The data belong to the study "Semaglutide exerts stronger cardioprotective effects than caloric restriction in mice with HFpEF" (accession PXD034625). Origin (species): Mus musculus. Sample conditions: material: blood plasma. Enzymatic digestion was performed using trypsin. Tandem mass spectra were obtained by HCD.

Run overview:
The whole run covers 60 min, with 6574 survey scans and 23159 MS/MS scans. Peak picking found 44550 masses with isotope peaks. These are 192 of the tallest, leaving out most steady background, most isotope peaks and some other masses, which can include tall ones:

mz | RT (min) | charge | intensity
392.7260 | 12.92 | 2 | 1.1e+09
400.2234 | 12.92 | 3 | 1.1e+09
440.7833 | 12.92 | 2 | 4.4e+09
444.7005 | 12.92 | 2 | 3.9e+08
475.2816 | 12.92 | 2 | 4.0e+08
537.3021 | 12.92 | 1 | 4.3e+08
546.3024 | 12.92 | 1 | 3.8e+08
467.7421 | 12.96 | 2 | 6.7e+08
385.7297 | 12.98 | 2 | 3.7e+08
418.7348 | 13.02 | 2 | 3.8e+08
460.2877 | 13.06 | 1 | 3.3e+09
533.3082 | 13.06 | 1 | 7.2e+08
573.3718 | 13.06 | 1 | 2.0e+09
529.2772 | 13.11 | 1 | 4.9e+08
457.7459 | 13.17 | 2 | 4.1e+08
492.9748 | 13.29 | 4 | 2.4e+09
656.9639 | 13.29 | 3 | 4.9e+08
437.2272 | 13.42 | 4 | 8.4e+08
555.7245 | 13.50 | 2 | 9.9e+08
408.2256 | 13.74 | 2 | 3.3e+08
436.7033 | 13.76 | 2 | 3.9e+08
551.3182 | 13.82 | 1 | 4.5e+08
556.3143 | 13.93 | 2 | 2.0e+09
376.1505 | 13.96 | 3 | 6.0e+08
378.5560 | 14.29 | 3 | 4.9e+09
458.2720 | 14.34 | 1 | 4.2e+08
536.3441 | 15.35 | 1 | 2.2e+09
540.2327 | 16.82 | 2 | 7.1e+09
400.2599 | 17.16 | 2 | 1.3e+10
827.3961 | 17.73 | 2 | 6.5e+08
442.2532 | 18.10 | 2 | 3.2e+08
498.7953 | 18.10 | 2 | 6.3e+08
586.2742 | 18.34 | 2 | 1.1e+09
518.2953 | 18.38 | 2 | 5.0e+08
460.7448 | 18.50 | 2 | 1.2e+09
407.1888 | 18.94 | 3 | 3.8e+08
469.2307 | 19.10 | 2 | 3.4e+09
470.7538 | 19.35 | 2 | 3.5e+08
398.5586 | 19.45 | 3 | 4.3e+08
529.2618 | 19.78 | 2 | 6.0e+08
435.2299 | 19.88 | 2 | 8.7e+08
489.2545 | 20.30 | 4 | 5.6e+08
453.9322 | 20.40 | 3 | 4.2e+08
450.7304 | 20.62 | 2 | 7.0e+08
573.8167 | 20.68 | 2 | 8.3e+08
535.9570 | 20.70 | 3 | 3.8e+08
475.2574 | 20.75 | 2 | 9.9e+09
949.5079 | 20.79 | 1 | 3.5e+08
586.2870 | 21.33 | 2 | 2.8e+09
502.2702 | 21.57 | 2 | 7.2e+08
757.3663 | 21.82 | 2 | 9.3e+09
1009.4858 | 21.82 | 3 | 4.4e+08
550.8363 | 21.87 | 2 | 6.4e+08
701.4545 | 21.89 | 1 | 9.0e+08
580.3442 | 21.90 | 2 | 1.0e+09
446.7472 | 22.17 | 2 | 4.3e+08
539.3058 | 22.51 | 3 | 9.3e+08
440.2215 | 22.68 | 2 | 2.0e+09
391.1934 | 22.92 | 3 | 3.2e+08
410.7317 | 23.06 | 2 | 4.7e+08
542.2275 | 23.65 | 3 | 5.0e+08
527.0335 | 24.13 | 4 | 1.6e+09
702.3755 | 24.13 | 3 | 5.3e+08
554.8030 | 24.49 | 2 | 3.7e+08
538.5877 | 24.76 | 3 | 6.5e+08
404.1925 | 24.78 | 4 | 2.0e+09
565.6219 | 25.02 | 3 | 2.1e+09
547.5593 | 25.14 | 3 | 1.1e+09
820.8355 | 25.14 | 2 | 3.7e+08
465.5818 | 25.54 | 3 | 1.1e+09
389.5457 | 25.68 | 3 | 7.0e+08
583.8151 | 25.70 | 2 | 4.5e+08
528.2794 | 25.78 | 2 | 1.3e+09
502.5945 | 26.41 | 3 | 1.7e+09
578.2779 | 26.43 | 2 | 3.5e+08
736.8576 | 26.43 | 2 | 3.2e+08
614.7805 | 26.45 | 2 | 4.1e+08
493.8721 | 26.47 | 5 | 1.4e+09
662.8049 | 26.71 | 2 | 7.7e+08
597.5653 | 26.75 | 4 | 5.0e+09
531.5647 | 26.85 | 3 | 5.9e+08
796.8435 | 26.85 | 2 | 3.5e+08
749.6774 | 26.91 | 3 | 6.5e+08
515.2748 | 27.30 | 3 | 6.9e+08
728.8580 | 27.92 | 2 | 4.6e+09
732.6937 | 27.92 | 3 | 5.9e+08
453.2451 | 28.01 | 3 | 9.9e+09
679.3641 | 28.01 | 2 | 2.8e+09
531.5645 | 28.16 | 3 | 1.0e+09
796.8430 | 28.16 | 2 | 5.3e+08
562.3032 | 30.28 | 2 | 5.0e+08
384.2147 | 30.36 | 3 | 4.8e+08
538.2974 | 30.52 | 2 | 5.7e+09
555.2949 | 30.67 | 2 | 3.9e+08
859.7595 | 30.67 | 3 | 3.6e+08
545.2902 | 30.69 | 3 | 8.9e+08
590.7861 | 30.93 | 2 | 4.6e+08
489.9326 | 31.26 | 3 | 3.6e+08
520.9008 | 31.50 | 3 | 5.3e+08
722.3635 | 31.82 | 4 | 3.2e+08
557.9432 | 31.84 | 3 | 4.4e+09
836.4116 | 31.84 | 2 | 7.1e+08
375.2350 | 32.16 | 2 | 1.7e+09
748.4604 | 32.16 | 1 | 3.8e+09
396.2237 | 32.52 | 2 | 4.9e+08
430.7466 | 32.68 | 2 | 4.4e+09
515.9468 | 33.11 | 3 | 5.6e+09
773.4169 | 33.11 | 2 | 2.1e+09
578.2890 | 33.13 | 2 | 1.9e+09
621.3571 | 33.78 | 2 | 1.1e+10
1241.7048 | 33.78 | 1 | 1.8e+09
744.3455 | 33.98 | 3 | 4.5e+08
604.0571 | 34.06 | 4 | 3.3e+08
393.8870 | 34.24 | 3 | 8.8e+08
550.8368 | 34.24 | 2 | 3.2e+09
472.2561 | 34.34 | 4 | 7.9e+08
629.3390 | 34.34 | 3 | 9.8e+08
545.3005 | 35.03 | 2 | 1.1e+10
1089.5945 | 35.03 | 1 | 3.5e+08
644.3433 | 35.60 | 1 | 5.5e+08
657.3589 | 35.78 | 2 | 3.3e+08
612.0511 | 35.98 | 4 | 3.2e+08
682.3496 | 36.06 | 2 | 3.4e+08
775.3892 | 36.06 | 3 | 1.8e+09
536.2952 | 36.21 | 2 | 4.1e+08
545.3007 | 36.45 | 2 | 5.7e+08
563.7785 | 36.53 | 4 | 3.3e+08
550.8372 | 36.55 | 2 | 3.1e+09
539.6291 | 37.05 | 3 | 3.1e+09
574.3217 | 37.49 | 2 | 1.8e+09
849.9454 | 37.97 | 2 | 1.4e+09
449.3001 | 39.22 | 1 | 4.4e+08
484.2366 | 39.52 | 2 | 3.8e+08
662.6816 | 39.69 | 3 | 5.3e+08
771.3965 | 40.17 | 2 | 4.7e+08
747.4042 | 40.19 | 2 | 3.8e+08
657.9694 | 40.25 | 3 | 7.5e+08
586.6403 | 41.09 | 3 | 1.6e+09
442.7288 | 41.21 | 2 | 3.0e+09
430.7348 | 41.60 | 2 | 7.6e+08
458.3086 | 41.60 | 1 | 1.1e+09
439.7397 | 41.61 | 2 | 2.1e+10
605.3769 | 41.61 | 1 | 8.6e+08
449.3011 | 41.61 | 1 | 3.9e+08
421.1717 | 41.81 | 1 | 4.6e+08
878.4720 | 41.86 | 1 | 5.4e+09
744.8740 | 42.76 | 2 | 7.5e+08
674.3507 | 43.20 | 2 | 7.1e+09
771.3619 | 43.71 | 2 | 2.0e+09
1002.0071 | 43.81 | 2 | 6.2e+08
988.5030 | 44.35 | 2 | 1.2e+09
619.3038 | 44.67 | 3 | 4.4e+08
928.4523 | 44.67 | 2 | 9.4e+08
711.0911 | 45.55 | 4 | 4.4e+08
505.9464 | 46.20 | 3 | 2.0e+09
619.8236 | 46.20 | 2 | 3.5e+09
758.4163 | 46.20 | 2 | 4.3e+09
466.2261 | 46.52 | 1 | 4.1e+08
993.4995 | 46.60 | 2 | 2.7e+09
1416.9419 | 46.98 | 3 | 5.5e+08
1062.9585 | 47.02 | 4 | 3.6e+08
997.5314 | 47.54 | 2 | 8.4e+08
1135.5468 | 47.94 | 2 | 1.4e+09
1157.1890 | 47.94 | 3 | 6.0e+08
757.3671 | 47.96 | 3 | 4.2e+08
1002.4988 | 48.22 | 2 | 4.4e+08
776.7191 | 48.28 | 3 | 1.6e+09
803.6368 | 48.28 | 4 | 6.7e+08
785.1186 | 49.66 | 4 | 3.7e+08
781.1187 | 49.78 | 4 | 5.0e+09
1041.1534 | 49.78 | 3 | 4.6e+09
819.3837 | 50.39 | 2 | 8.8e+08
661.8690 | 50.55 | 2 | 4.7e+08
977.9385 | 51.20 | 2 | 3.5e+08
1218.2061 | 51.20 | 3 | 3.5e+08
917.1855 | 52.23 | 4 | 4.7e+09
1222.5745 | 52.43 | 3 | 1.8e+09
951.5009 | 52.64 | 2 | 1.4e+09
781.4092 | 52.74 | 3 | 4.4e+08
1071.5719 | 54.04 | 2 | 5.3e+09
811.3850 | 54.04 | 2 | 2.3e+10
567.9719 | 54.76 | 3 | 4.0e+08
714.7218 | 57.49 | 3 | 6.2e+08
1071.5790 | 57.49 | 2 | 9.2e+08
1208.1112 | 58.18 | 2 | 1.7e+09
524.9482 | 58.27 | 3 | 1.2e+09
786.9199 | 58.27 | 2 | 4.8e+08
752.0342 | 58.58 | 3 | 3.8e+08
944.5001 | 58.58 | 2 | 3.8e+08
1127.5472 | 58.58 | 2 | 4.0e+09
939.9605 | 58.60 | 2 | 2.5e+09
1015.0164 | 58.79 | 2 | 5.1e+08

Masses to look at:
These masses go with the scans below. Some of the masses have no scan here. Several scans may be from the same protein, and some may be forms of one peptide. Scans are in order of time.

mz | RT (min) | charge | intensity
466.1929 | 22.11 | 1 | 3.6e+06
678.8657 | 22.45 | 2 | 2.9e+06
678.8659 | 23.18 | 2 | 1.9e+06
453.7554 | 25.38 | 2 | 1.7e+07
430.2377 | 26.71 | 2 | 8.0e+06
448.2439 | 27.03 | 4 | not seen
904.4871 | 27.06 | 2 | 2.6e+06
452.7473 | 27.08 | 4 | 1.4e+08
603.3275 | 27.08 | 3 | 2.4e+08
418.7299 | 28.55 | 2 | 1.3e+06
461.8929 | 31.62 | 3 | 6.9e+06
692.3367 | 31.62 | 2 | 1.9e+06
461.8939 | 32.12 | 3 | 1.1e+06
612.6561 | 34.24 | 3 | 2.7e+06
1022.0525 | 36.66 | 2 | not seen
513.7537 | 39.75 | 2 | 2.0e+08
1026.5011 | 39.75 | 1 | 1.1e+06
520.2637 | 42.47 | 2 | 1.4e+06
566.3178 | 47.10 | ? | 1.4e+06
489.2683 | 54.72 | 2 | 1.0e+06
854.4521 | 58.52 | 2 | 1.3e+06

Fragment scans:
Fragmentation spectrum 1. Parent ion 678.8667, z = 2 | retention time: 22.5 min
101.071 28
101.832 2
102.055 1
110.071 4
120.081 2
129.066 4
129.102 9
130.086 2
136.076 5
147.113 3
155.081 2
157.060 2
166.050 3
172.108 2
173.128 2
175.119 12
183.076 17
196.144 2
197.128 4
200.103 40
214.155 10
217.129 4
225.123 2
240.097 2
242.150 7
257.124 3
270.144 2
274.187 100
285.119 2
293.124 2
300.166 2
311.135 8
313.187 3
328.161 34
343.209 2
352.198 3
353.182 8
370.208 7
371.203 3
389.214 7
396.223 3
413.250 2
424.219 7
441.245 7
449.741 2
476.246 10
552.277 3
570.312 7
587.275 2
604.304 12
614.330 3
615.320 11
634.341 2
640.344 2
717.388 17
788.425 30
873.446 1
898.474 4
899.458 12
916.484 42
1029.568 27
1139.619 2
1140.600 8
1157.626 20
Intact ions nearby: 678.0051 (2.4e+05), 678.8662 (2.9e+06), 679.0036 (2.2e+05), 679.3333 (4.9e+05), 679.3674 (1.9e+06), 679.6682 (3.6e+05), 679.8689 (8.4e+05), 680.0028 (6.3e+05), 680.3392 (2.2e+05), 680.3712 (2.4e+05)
Possible sequences: {"AQQIQALQSN[Deamidated]VR": 0.99}
From: Fibrinogen alpha chain (Fga, E9PV24)
Fragment matches: 175.12 y1 +R, 274.19 y2 +V, 389.21 y3 +N[Deamidated], 476.25 y4 +S, 604.30 y5 +Q, 717.39 y6 +L, 788.43 y7 +A, 916.48 y8 +Q, 1029.57 y9 +I, 1157.63 y10 +Q, 200.10 b2 +AQ, 328.16 b3 +Q, 441.25 b4 +I, 640.34 b6 +QA, 371.20 y3-H2O, 587.28 y5-NH3, 898.47 y8-H2O, 899.46 y8-NH3, 449.74 y8-H2O^2, 1139.62 y10-H2O, 1140.60 y10-NH3, 570.31 y10-H2O^2, 634.34 y11-H2O^2, 183.08 b2-NH3, 311.14 b3-NH3, 424.22 b4-NH3, 552.28 b5-NH3, 172.11 a2, 300.17 a3, 413.25 a4, 214.16 int. QI-CO, 242.15 int. QI, 257.12 int. QQ, 313.19 int. IQA, 370.21 int. QQI, 101.07 Imm-Q

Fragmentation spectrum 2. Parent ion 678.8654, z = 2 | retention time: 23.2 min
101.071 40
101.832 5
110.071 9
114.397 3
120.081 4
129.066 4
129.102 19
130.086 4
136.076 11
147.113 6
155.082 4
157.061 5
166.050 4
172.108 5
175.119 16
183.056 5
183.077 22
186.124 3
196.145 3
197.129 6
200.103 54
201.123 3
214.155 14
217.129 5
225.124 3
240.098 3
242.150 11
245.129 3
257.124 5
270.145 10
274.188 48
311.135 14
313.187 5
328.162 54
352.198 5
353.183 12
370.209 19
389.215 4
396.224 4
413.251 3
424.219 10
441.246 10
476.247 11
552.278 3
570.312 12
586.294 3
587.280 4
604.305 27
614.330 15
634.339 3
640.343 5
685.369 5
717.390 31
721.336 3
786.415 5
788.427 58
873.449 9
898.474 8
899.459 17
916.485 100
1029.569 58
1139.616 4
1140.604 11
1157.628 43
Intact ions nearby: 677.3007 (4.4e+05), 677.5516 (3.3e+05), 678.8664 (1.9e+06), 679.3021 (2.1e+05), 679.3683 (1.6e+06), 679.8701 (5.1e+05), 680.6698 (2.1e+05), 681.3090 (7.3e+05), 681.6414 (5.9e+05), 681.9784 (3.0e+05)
Same precursor as scan 1. The peaks in common include scan 1's y3, y4, y5, y6, y7, y8, y9 and y10.
Possible sequences: {"AQQIQALQSN[Deamidated]VR": 0.99}
From: Fibrinogen alpha chain (Fga, E9PV24)
Fragment matches: 175.12 y1 +R, 274.19 y2 +V, 389.22 y3 +N[Deamidated], 476.25 y4 +S, 604.31 y5 +Q, 717.39 y6 +L, 788.43 y7 +A, 916.49 y8 +Q, 1029.57 y9 +I, 1157.63 y10 +Q, 200.10 b2 +AQ, 328.16 b3 +Q, 441.25 b4 +I, 640.34 b6 +QA, 586.29 y5-H2O, 587.28 y5-NH3, 898.47 y8-H2O, 899.46 y8-NH3, 1139.62 y10-H2O, 1140.60 y10-NH3, 570.31 y10-H2O^2, 634.34 y11-H2O^2, 183.08 b2-NH3, 311.14 b3-NH3, 424.22 b4-NH3, 552.28 b5-NH3, 172.11 a2, 413.25 a4, 214.16 int. QI-CO, 242.15 int. QI, 257.12 int. QQ, 313.19 int. IQA, 370.21 int. QQI, 101.07 Imm-Q

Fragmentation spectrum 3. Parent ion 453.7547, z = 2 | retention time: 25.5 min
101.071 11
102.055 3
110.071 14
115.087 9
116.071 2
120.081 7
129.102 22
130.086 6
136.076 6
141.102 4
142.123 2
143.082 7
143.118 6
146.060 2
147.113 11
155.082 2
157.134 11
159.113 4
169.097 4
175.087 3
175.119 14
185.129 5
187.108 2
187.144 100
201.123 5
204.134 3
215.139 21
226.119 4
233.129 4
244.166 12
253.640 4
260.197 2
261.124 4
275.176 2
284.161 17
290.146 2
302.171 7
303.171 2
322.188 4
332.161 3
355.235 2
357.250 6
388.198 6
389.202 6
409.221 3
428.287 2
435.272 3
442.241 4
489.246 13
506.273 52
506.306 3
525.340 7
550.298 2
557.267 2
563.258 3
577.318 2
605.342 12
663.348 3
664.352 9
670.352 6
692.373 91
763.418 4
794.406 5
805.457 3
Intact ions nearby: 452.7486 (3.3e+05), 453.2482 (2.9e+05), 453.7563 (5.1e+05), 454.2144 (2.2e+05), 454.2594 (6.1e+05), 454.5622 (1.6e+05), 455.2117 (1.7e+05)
Possible sequences: {"TLSVPYAR": 0.99}
From: Phosphatidylinositol-glycan-specific phospholipase D (Gpld1, O70362)
Fragment matches: 175.12 y1 +R, 409.22 y3 +YA, 506.27 y4 +P, 253.64 y4^2, 605.34 y5 +V, 303.17 y5^2, 692.37 y6 +S, 805.46 y7 +L, 215.14 b2 +TL, 302.17 b3 +S, 489.25 y4-NH3, 284.16 b3-H2O, 187.14 a2, 159.11 int. SV-CO, 169.10 int. SV-H2O, 187.11 int. SV, 201.12 int. LS, 233.13 int. PY-CO, 261.12 int. PY, 332.16 int. PYA, 136.08 Imm-Y

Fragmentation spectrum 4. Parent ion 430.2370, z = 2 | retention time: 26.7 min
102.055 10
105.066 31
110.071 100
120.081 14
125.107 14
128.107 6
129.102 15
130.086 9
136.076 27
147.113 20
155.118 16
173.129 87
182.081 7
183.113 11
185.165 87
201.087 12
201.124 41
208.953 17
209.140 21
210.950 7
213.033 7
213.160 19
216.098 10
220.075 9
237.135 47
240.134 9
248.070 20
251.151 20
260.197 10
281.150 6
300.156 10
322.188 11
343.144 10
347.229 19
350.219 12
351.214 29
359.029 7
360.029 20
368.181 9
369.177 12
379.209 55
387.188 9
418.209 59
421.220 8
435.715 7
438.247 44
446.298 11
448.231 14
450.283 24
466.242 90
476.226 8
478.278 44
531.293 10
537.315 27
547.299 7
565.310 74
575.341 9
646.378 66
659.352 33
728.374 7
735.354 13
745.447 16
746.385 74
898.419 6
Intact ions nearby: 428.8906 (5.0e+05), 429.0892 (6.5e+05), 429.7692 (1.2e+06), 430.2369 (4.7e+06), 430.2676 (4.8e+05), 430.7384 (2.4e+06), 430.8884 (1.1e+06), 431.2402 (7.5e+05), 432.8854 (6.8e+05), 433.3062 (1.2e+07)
Possible sequences: {"LSGALHVY": 0.99}
From: Phosphatidylinositol-glycan-specific phospholipase D (Gpld1, O70362)
Fragment matches: 182.08 y1 +Y, 281.15 y2 +V, 418.21 y3 +H, 531.29 y4 +L, 659.35 y6 +GA, 746.39 y7 +S, 201.12 b2 +LS, 728.37 y7-H2O, 183.11 b2-H2O, 240.13 b3-H2O, 173.13 a2, 216.10 int. SGA, 322.19 int. ALH, 350.22 int. LHV, 379.21 int. GALH, 110.07 Imm-H, 136.08 Imm-Y

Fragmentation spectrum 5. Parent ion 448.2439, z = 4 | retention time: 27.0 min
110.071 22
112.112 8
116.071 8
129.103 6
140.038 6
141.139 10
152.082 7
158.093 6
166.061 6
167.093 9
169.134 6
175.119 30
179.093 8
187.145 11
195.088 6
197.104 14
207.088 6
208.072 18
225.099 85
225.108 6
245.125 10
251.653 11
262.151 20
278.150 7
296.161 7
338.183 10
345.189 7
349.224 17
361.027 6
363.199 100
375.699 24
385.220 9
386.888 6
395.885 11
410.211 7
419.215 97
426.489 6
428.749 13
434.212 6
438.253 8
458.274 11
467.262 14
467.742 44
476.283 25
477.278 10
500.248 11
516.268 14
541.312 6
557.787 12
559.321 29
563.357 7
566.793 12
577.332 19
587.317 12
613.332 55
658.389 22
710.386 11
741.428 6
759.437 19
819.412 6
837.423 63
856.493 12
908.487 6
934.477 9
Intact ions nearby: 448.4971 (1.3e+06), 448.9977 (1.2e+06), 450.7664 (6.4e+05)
Possible sequences: {"SHLDRIDPPTVT[Dehydrated]ITSR": 0.85, "something else": 0.15}
From: Zinc-alpha-2-glycoprotein (Azgp1, Q64726)
Fragment matches: 175.12 y1 +R, 262.15 y2 +S, 363.20 y3 +T, 476.28 y4 +I, 559.32 y5 +T[Dehydrated], 658.39 y6 +V, 759.44 y7 +T, 856.49 y8 +P, 428.75 y8^2, 477.28 y9^2 +P, 426.49 y15^4, 225.10 b2 +SH, 338.18 b3 +L, 837.42 b7, 419.22 b7^2, 934.48 b8 +P, 467.74 b8^2, 516.27 b9^2 +P, 566.79 b10^2 +T, 158.09 y1-NH3, 245.13 y2-NH3, 345.19 y3-H2O, 458.27 y4-H2O, 541.31 y5-H2O, 741.43 y7-H2O, 207.09 b2-H2O, 819.41 b7-H2O, 410.21 b7-H2O^2, 557.79 b10-H2O^2, 197.10 a2, 278.15 int. PPT-H2O, 296.16 int. PPT, 385.22 int. LDR, 500.25 int. DRID, 110.07 Imm-H

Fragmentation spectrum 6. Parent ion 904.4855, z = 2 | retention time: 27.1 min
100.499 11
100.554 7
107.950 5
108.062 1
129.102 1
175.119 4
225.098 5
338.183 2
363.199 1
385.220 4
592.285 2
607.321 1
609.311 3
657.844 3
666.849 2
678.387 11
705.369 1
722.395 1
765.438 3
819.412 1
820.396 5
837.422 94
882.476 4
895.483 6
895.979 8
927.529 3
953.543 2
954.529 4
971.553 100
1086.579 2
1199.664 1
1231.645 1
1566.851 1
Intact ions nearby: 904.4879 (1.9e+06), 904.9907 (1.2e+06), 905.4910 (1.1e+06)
Relative to scan 5, the neutral mass is about 18.01 Da heavier. The peaks in common include that scan's b2, b3, b7, y1 and y3.
Possible sequences: {"SHLDRIDPPTVTITSR": 0.99}
From: Zinc-alpha-2-glycoprotein (Azgp1, Q64726)
Fragment matches: 175.12 y1 +R, 363.20 y3 +TS, 971.55 y9, 1086.58 y10 +D, 1199.66 y11 +I, 678.39 y12^2 +R, 225.10 b2 +SH, 338.18 b3 +L, 609.31 b5 +DR, 722.40 b6 +I, 837.42 b7 +D, 1231.65 b11, 666.85 b12^2 +T, 953.54 y9-H2O, 954.53 y9-NH3, 1566.85 y14-NH3, 592.29 b5-NH3, 705.37 b6-NH3, 819.41 b7-H2O, 820.40 b7-NH3, 607.32 b11-H2O^2, 657.84 b12-H2O^2, 895.48 precursor-H2O^2, 895.98 precursor-NH3^2, 385.22 int. LDR

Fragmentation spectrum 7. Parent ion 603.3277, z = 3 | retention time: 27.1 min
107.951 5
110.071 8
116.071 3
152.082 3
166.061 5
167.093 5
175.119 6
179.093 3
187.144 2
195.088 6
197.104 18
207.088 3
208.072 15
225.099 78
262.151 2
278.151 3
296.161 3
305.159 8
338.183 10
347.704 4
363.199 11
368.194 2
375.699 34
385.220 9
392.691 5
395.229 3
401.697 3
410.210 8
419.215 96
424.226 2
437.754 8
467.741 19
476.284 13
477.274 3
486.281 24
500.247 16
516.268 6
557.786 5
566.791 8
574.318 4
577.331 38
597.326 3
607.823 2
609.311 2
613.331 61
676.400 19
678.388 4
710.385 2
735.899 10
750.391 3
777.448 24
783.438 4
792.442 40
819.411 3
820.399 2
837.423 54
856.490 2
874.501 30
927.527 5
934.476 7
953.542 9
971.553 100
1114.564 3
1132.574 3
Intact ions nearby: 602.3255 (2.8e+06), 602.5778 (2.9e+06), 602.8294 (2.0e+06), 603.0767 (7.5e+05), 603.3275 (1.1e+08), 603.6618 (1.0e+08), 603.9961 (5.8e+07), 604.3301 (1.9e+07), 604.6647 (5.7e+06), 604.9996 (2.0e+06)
The same neutral mass as scan 6, in a different charge state and at about the same time. The peaks in common include that scan's b2, b3, b5, b7, y1, y3, y9 and y12^2.
Possible sequences: {"SHLDRIDPPTVTITSR": 0.99}
From: Zinc-alpha-2-glycoprotein (Azgp1, Q64726)
Fragment matches: 175.12 y1 +R, 262.15 y2 +S, 363.20 y3 +T, 476.28 y4 +I, 577.33 y5 +T, 676.40 y6 +V, 777.45 y7 +T, 874.50 y8 +P, 437.75 y8^2, 971.55 y9 +P, 486.28 y9^2, 678.39 y12^2 +RID, 735.90 y13^2 +D, 792.44 y14^2 +L, 574.32 y15^3 +H, 225.10 b2 +SH, 338.18 b3 +L, 609.31 b5 +DR, 305.16 b5^2, 837.42 b7 +ID, 419.22 b7^2, 934.48 b8 +P, 467.74 b8^2, 516.27 b9^2 +P, 1132.57 b10 +T, 566.79 b10^2, 856.49 y8-H2O, 953.54 y9-H2O, 477.27 y9-H2O^2, 783.44 y14-H2O^2, 207.09 b2-H2O, 819.41 b7-H2O, 820.40 b7-NH3, 410.21 b7-H2O^2, 1114.56 b10-H2O, 557.79 b10-H2O^2, 197.10 a2, 597.33 precursor-H2O^3, 278.15 int. PPT-H2O, 296.16 int. PPT, 385.22 int. LDR, 395.23 int. PPTV, 500.25 int. DRID, 110.07 Imm-H

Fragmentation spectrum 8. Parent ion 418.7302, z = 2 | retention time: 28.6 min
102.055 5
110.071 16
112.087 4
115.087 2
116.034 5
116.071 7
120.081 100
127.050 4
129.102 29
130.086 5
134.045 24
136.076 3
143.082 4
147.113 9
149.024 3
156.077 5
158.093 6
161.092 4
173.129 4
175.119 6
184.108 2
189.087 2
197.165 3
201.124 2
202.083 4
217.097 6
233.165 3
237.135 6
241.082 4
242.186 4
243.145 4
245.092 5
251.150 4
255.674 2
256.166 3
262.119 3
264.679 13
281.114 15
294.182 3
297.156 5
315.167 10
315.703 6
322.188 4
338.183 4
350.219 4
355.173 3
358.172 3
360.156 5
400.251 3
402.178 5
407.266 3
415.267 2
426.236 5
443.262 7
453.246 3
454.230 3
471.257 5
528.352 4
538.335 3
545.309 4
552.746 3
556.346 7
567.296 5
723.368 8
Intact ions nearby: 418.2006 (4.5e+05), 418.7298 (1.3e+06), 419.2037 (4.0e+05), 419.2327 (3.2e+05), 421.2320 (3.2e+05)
Possible sequences: {"LKNSLFD": 0.98}
From: Fibrinogen alpha chain (Fga, E9PV24)
Fragment matches: 134.05 y1 +D, 281.11 y2 +F, 723.37 y6, 242.19 b2 +LK, 443.26 b4 +NS, 556.35 b5 +L, 116.03 y1-H2O, 426.24 b4-NH3, 538.34 b5-H2O, 415.27 a4, 528.35 a5, 173.13 int. SL-CO, 201.12 int. SL, 202.08 int. NS, 243.15 int. KN, 297.16 int. NSL-H2O, 315.17 int. NSL, 120.08 Imm-F

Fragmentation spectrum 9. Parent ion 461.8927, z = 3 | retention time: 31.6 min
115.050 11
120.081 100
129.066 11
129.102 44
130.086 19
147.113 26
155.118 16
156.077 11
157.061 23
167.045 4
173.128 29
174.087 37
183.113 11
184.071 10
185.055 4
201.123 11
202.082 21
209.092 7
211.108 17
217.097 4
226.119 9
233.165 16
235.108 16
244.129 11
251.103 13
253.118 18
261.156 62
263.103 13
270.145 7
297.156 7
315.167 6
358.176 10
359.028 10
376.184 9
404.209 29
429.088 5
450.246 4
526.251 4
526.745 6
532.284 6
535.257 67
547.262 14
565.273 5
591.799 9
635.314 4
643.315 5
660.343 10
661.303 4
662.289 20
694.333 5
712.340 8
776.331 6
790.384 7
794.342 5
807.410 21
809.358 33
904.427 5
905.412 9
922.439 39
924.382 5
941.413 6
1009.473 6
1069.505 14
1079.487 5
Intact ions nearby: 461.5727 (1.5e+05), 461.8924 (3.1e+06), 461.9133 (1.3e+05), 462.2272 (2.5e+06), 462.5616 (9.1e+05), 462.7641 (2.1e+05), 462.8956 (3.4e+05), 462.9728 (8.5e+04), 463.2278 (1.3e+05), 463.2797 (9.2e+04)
Possible sequences: {"NSLFDFQRN[Deamidated]NK": 0.90, "NSLFDFQRNN[Deamidated]K": 0.05}
The site of the modification is ambiguous.
From: Fibrinogen alpha chain (Fga, E9PV24)
Fragment matches for the leading candidate: 147.11 y1 +K, 261.16 y2 +N, 376.18 y3 +N[Deamidated], 532.28 y4 +R, 660.34 y5 +Q, 807.41 y6 +F, 404.21 y6^2, 922.44 y7 +D, 1069.51 y8 +F, 535.26 y8^2, 591.80 y9^2 +L, 635.31 y10^2 +S, 202.08 b2 +NS, 315.17 b3 +L, 129.10 y1-H2O, 130.09 y1-NH3, 244.13 y2-NH3, 643.32 y5-NH3, 790.38 y6-NH3, 904.43 y7-H2O, 905.41 y7-NH3, 526.25 y8-H2O^2, 526.75 y8-NH3^2, 184.07 b2-H2O, 185.06 b2-NH3, 297.16 b3-H2O, 174.09 a2, 173.13 int. SL-CO, 183.11 int. SL-H2O, 201.12 int. SL, 235.11 int. FD-CO, 263.10 int. FD, 547.26 int. DFQR, 120.08 Imm-F

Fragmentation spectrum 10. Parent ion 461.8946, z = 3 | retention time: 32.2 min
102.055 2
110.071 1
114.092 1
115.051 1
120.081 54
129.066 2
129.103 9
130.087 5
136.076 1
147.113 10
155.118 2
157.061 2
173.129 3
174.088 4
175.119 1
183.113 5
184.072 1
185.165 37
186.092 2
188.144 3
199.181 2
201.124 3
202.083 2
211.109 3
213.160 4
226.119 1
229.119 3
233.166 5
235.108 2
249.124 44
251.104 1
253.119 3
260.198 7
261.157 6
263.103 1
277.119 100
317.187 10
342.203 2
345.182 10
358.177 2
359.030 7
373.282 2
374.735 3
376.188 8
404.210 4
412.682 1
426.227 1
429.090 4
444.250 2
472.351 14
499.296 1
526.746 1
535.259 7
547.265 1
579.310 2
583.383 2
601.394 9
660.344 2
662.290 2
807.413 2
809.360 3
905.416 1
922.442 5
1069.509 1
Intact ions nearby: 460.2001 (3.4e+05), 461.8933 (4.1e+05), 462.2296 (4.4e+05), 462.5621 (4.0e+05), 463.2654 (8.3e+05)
Same precursor as scan 9. The peaks in common include that scan's y2, y3, y5, y6, y6^2, y7, y8 and y8^2.
Possible sequences: {"NSLFDFQRN[Deamidated]NK": 0.90}
From: Fibrinogen alpha chain (Fga, E9PV24)
Fragment matches: 147.11 y1 +K, 261.16 y2 +N, 376.19 y3 +N[Deamidated], 660.34 y5 +QR, 807.41 y6 +F, 404.21 y6^2, 922.44 y7 +D, 1069.51 y8 +F, 535.26 y8^2, 202.08 b2 +NS, 129.10 y1-H2O, 130.09 y1-NH3, 905.42 y7-NH3, 526.75 y8-NH3^2, 184.07 b2-H2O, 174.09 a2, 547.27 int. DFQR, 120.08 Imm-F

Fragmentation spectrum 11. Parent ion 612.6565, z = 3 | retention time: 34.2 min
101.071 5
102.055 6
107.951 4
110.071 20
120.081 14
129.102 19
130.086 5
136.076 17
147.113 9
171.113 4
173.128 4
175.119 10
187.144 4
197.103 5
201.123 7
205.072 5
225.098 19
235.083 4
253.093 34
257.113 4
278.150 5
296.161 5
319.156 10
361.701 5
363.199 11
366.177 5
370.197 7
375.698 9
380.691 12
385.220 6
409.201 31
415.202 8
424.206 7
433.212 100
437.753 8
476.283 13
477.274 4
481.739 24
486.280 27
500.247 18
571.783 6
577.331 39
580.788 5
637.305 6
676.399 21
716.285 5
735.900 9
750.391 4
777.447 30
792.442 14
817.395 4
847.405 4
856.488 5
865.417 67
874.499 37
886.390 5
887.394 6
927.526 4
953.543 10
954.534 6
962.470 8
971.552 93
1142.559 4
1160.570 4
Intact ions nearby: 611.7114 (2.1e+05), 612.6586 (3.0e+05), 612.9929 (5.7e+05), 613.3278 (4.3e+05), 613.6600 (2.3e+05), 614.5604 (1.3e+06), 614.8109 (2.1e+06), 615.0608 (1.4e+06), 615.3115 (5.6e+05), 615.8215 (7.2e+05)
Relative to scan 7, the neutral mass is about 27.99 Da heavier. The peaks in common include scan 7's y6, y7, y8, y8^2, y9, y9^2, y13^2 and y14^2. Shifted by that mass, divided by the ion's charge: that scan's b3 to 366.18, b5 to 637.31, b5^2 to 319.16, b7 to 865.42, b7^2 to 433.21.
Possible sequences: {"[Formyl]-SHLDRIDPPTVTITSR": 0.85, "something else": 0.15}
From: Zinc-alpha-2-glycoprotein (Azgp1, Q64726)
Fragment matches: 175.12 y1 +R, 363.20 y3 +TS, 476.28 y4 +I, 577.33 y5 +T, 676.40 y6 +V, 777.45 y7 +T, 874.50 y8 +P, 437.75 y8^2, 971.55 y9 +P, 486.28 y9^2, 735.90 y13^2, 792.44 y14^2 +L, 253.09 b2 +[Formyl]-SH, 366.18 b3 +L, 637.31 b5 +DR, 319.16 b5^2, 750.39 b6 +I, 375.70 b6^2, 865.42 b7 +D, 433.21 b7^2, 962.47 b8 +P, 481.74 b8^2, 1160.57 b10 +PT, 580.79 b10^2, 856.49 y8-H2O, 953.54 y9-H2O, 954.53 y9-NH3, 477.27 y9-H2O^2, 235.08 b2-H2O, 847.41 b7-H2O, 424.21 b7-H2O^2, 1142.56 b10-H2O, 571.78 b10-H2O^2, 225.10 a2, 173.13 int. TV-CO, 201.12 int. TV, 278.15 int. PPT-H2O, 296.16 int. PPT, 385.22 int. LDR, 500.25 int. DRID, 110.07 Imm-H

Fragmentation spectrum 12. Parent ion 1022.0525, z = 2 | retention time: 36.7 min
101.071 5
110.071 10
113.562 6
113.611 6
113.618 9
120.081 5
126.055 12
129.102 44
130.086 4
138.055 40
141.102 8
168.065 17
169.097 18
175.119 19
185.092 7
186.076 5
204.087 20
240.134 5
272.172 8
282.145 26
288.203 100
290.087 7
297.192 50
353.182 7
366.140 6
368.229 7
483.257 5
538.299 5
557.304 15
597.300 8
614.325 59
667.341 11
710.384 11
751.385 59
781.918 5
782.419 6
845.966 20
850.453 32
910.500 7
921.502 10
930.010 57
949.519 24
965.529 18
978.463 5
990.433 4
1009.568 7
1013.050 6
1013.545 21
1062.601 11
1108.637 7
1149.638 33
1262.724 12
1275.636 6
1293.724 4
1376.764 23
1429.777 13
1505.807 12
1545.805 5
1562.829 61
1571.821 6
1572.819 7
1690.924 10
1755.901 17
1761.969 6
Possible sequences: {"[Acetyl]-AAPAKGENLSLVVHGPGDIR": 0.99}
From: Sorbitol dehydrogenase (Sord, Q64442)
Fragment matches: 175.12 y1 +R, 288.20 y2 +I, 557.30 y5 +PGD, 614.33 y6 +G, 751.39 y7 +H, 850.45 y8 +V, 949.52 y9 +V, 1062.60 y10 +L, 1149.64 y11 +S, 1262.72 y12 +L, 1376.76 y13 +N, 1505.81 y14 +E, 1562.83 y15 +G, 781.92 y15^2, 1690.92 y16 +K, 845.97 y16^2, 1761.97 y17 +A, 930.01 y18^2 +P, 965.53 y19^2 +A, 185.09 b2 +[Acetyl]-AA, 282.15 b3 +P, 353.18 b4 +A, 538.30 b6 +KG, 667.34 b7 +E, 1429.78 b14, 1755.90 b18, 597.30 y6-NH3, 1545.81 y15-NH3, 921.50 y18-NH3^2, 1013.05 precursor-H2O^2, 1013.55 precursor-NH3^2, 141.10 int. AP-CO, 169.10 int. AP, 240.13 int. APA, 297.19 int. PAK, 368.23 int. APAK, 483.26 int. PAKGE, 110.07 Imm-H, 782.42 y15^2 iso1

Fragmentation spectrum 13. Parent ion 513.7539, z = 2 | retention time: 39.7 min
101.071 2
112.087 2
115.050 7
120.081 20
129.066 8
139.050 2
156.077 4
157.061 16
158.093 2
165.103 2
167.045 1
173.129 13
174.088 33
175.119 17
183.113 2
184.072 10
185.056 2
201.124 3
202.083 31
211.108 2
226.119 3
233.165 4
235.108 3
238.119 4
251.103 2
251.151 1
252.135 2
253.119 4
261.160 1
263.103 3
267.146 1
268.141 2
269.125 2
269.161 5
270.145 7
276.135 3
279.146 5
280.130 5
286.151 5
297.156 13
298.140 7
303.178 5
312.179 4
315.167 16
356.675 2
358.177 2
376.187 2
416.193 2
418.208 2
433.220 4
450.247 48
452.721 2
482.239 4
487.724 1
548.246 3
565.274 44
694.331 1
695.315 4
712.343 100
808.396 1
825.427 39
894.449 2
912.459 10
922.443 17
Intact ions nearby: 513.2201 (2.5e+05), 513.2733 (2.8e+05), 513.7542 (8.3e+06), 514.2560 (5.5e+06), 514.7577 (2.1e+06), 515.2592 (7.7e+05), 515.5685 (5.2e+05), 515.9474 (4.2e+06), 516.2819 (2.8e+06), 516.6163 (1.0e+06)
Compared with scan 9, the neutral mass is about 357.16 Da lighter. Shared peaks include scan 9's b2 and b3. Shifted by that mass: scan 9's y4 to 175.12 (y1 here), y5 to 303.18 (y2 here), y6 to 450.25 (y3 here), y7 to 565.27 (y4 here), y8 to 712.34 (y5 here).
Possible sequences: {"NSLFDFQR": 0.99}
From: Fibrinogen alpha chain (Fga, E9PV24)
Fragment matches: 175.12 y1 +R, 303.18 y2 +Q, 450.25 y3 +F, 565.27 y4 +D, 712.34 y5 +F, 356.68 y5^2, 825.43 y6 +L, 912.46 y7 +S, 202.08 b2 +NS, 315.17 b3 +L, 158.09 y1-NH3, 286.15 y2-NH3, 433.22 y3-NH3, 548.25 y4-NH3, 694.33 y5-H2O, 695.32 y5-NH3, 808.40 y6-NH3, 894.45 y7-H2O, 184.07 b2-H2O, 185.06 b2-NH3, 297.16 b3-H2O, 298.14 b3-NH3, 174.09 a2, 173.13 int. SL-CO, 183.11 int. SL-H2O, 201.12 int. SL, 233.17 int. LF-CO, 235.11 int. FD-CO, 261.16 int. LF, 263.10 int. FD, 276.14 int. FQ, 376.19 int. LFD, 101.07 Imm-Q, 112.09 Imm-R-NH3, 120.08 Imm-F

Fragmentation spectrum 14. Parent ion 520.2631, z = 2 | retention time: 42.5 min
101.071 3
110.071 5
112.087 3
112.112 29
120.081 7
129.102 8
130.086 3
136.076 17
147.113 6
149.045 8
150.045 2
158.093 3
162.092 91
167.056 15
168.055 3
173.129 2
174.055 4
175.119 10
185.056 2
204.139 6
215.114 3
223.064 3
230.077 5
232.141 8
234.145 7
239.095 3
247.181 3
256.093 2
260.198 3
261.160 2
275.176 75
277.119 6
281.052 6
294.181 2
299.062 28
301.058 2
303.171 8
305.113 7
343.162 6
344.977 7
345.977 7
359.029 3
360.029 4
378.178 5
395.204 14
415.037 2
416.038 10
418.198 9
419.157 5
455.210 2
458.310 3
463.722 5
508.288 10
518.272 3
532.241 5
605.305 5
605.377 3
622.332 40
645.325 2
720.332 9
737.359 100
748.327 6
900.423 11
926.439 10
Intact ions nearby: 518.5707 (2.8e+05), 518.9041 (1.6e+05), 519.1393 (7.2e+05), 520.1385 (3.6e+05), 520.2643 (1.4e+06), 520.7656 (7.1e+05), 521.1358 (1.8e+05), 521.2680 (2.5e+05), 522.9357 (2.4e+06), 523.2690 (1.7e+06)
Possible sequences: {"[Delta:H(2)C(2)]-IYDNLYGR": 0.85, "something else": 0.15}
From: Phosphatidylinositol-glycan-specific phospholipase D (Gpld1, O70362)
Fragment matches: 175.12 y1 +R, 232.14 y2 +G, 395.20 y3 +Y, 508.29 y4 +L, 622.33 y5 +N, 737.36 y6 +D, 900.42 y7 +Y, 303.17 b2 +[Delta:H(2)C(2)]-IY, 418.20 b3 +D, 532.24 b4 +N, 645.33 b5 +L, 158.09 y1-NH3, 215.11 y2-NH3, 378.18 y3-NH3, 605.31 y5-NH3, 720.33 y6-NH3, 112.11 a1, 275.18 a2, 230.08 int. DN, 343.16 int. DNL, 112.09 Imm-R-NH3, 136.08 Imm-Y

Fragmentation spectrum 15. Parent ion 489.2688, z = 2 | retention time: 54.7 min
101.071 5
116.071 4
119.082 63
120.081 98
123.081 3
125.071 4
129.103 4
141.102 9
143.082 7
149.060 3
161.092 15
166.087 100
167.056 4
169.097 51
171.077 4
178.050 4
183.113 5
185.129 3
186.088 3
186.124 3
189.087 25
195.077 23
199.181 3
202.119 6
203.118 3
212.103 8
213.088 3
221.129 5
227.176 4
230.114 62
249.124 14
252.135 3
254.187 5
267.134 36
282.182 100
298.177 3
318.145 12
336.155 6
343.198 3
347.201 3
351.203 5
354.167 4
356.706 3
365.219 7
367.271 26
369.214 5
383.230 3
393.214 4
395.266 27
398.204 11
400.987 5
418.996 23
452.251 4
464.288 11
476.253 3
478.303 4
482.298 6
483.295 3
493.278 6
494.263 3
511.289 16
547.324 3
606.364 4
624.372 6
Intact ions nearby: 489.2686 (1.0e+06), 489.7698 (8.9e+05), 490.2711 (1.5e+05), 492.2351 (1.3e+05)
Possible sequences: {"TQPALLSTF": 0.99}
From: Phosphatidylinositol-glycan-specific phospholipase D (Gpld1, O70362)
Fragment matches: 166.09 y1 +F, 267.13 y2 +T, 354.17 y3 +S, 230.11 b2 +TQ, 398.20 b4 +PA, 511.29 b5 +L, 624.37 b6 +L, 249.12 y2-H2O, 336.16 y3-H2O, 212.10 b2-H2O, 213.09 b2-NH3, 493.28 b5-H2O, 494.26 b5-NH3, 606.36 b6-H2O, 202.12 a2, 483.30 a5, 141.10 int. PA-CO, 161.09 int. ST-CO, 169.10 int. PA, 171.08 int. ST-H2O, 185.13 int. AL, 189.09 int. ST, 199.18 int. LL-CO, 227.18 int. LL, 282.18 int. PAL, 395.27 int. PALL, 482.30 int. PALLS, 101.07 Imm-Q, 120.08 Imm-F

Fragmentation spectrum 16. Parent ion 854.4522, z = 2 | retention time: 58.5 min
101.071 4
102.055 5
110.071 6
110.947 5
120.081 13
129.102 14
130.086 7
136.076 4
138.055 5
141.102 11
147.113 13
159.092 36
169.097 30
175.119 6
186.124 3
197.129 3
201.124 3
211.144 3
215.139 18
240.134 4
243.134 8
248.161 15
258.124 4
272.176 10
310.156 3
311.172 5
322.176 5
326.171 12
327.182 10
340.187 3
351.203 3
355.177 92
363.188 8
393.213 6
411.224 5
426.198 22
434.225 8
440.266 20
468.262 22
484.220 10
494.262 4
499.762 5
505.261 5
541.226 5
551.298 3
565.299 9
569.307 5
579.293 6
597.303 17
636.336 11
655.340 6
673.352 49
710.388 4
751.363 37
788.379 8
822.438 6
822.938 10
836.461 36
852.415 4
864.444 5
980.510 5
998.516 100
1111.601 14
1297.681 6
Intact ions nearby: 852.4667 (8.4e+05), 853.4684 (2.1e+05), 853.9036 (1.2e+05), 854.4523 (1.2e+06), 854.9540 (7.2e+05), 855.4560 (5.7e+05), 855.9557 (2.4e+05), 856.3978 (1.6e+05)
Possible sequences: {"EIPAWIPLDPAAAN[Deamidated]TK": 0.99}
From: Zinc-alpha-2-glycoprotein (Azgp1, Q64726)
Fragment matches: 147.11 y1 +K, 248.16 y2 +T, 363.19 y3 +N[Deamidated], 434.23 y4 +A, 505.26 y5 +A, 673.35 y7 +PA, 788.38 y8 +D, 998.52 y10 +PL, 499.76 y10^2, 1111.60 y11 +I, 1297.68 y12 +W, 243.13 b2 +EI, 340.19 b3 +P, 411.22 b4 +A, 597.30 b5 +W, 710.39 b6 +I, 129.10 y1-H2O, 130.09 y1-NH3, 655.34 y7-H2O, 980.51 y10-H2O, 322.18 b3-H2O, 393.21 b4-H2O, 579.29 b5-H2O, 102.06 a1, 215.14 a2, 569.31 a5, 141.10 int. PA-CO, 169.10 int. PA, 211.14 int. IP, 240.13 int. PAA, 258.12 int. AW, 311.17 int. PAAA, 326.17 int. PLD, 355.18 int. PAW, 426.20 int. PAAAN[Deamidated], 468.26 int. IPAW, 494.26 int. PLDPA, 565.30 int. PLDPAA, 159.09 Imm-W

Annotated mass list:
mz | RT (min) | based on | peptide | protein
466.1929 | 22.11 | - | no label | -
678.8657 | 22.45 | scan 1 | AQQIQALQSN[Deamidated]VR | Fga
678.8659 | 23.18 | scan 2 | AQQIQALQSN[Deamidated]VR | Fga
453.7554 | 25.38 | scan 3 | TLSVPYAR | Gpld1
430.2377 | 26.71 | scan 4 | LSGALHVY | Gpld1
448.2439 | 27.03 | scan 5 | SHLDRIDPPTVT[Dehydrated]ITSR | Azgp1
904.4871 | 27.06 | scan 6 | SHLDRIDPPTVTITSR | Azgp1
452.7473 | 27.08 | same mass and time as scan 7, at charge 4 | SHLDRIDPPTVTITSR | Azgp1
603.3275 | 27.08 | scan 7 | SHLDRIDPPTVTITSR | Azgp1
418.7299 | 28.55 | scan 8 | LKNSLFD | Fga
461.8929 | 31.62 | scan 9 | NSLFDFQRN[Deamidated]NK (site uncertain) | Fga
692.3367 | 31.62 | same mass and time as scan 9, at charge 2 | NSLFDFQRN[Deamidated]NK (site uncertain) | Fga
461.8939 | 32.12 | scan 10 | NSLFDFQRN[Deamidated]NK | Fga
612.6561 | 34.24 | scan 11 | [Formyl]-SHLDRIDPPTVTITSR | Azgp1
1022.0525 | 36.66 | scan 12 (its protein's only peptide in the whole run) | [Acetyl]-AAPAKGENLSLVVHGPGDIR | Sord (rests on one peptide)
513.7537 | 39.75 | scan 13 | NSLFDFQR | Fga
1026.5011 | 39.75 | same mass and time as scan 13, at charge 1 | NSLFDFQR | Fga
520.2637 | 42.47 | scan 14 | [Delta:H(2)C(2)]-IYDNLYGR | Gpld1
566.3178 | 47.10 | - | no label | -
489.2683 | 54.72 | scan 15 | TQPALLSTF | Gpld1
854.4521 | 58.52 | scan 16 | EIPAWIPLDPAAAN[Deamidated]TK | Azgp1

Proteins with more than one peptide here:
- Scans 1, 2, 8, 9, 10 and 13: 4 peptides of Fibrinogen alpha chain (Fga, E9PV24). These scans cover residues 89-101 and 150-161 of its 789 residues.
- Scans 3, 4, 14 and 15: 4 peptides of Phosphatidylinositol-glycan-specific phospholipase D (Gpld1, O70362). These scans cover residues 188-195, 370-377, 698-706 and 825-832 of its 837 residues.
- Scans 5, 6, 7, 11 and 16: 2 peptides of Zinc-alpha-2-glycoprotein (Azgp1, Q64726). These scans cover residues 145-160 and 194-209 of its 307 residues.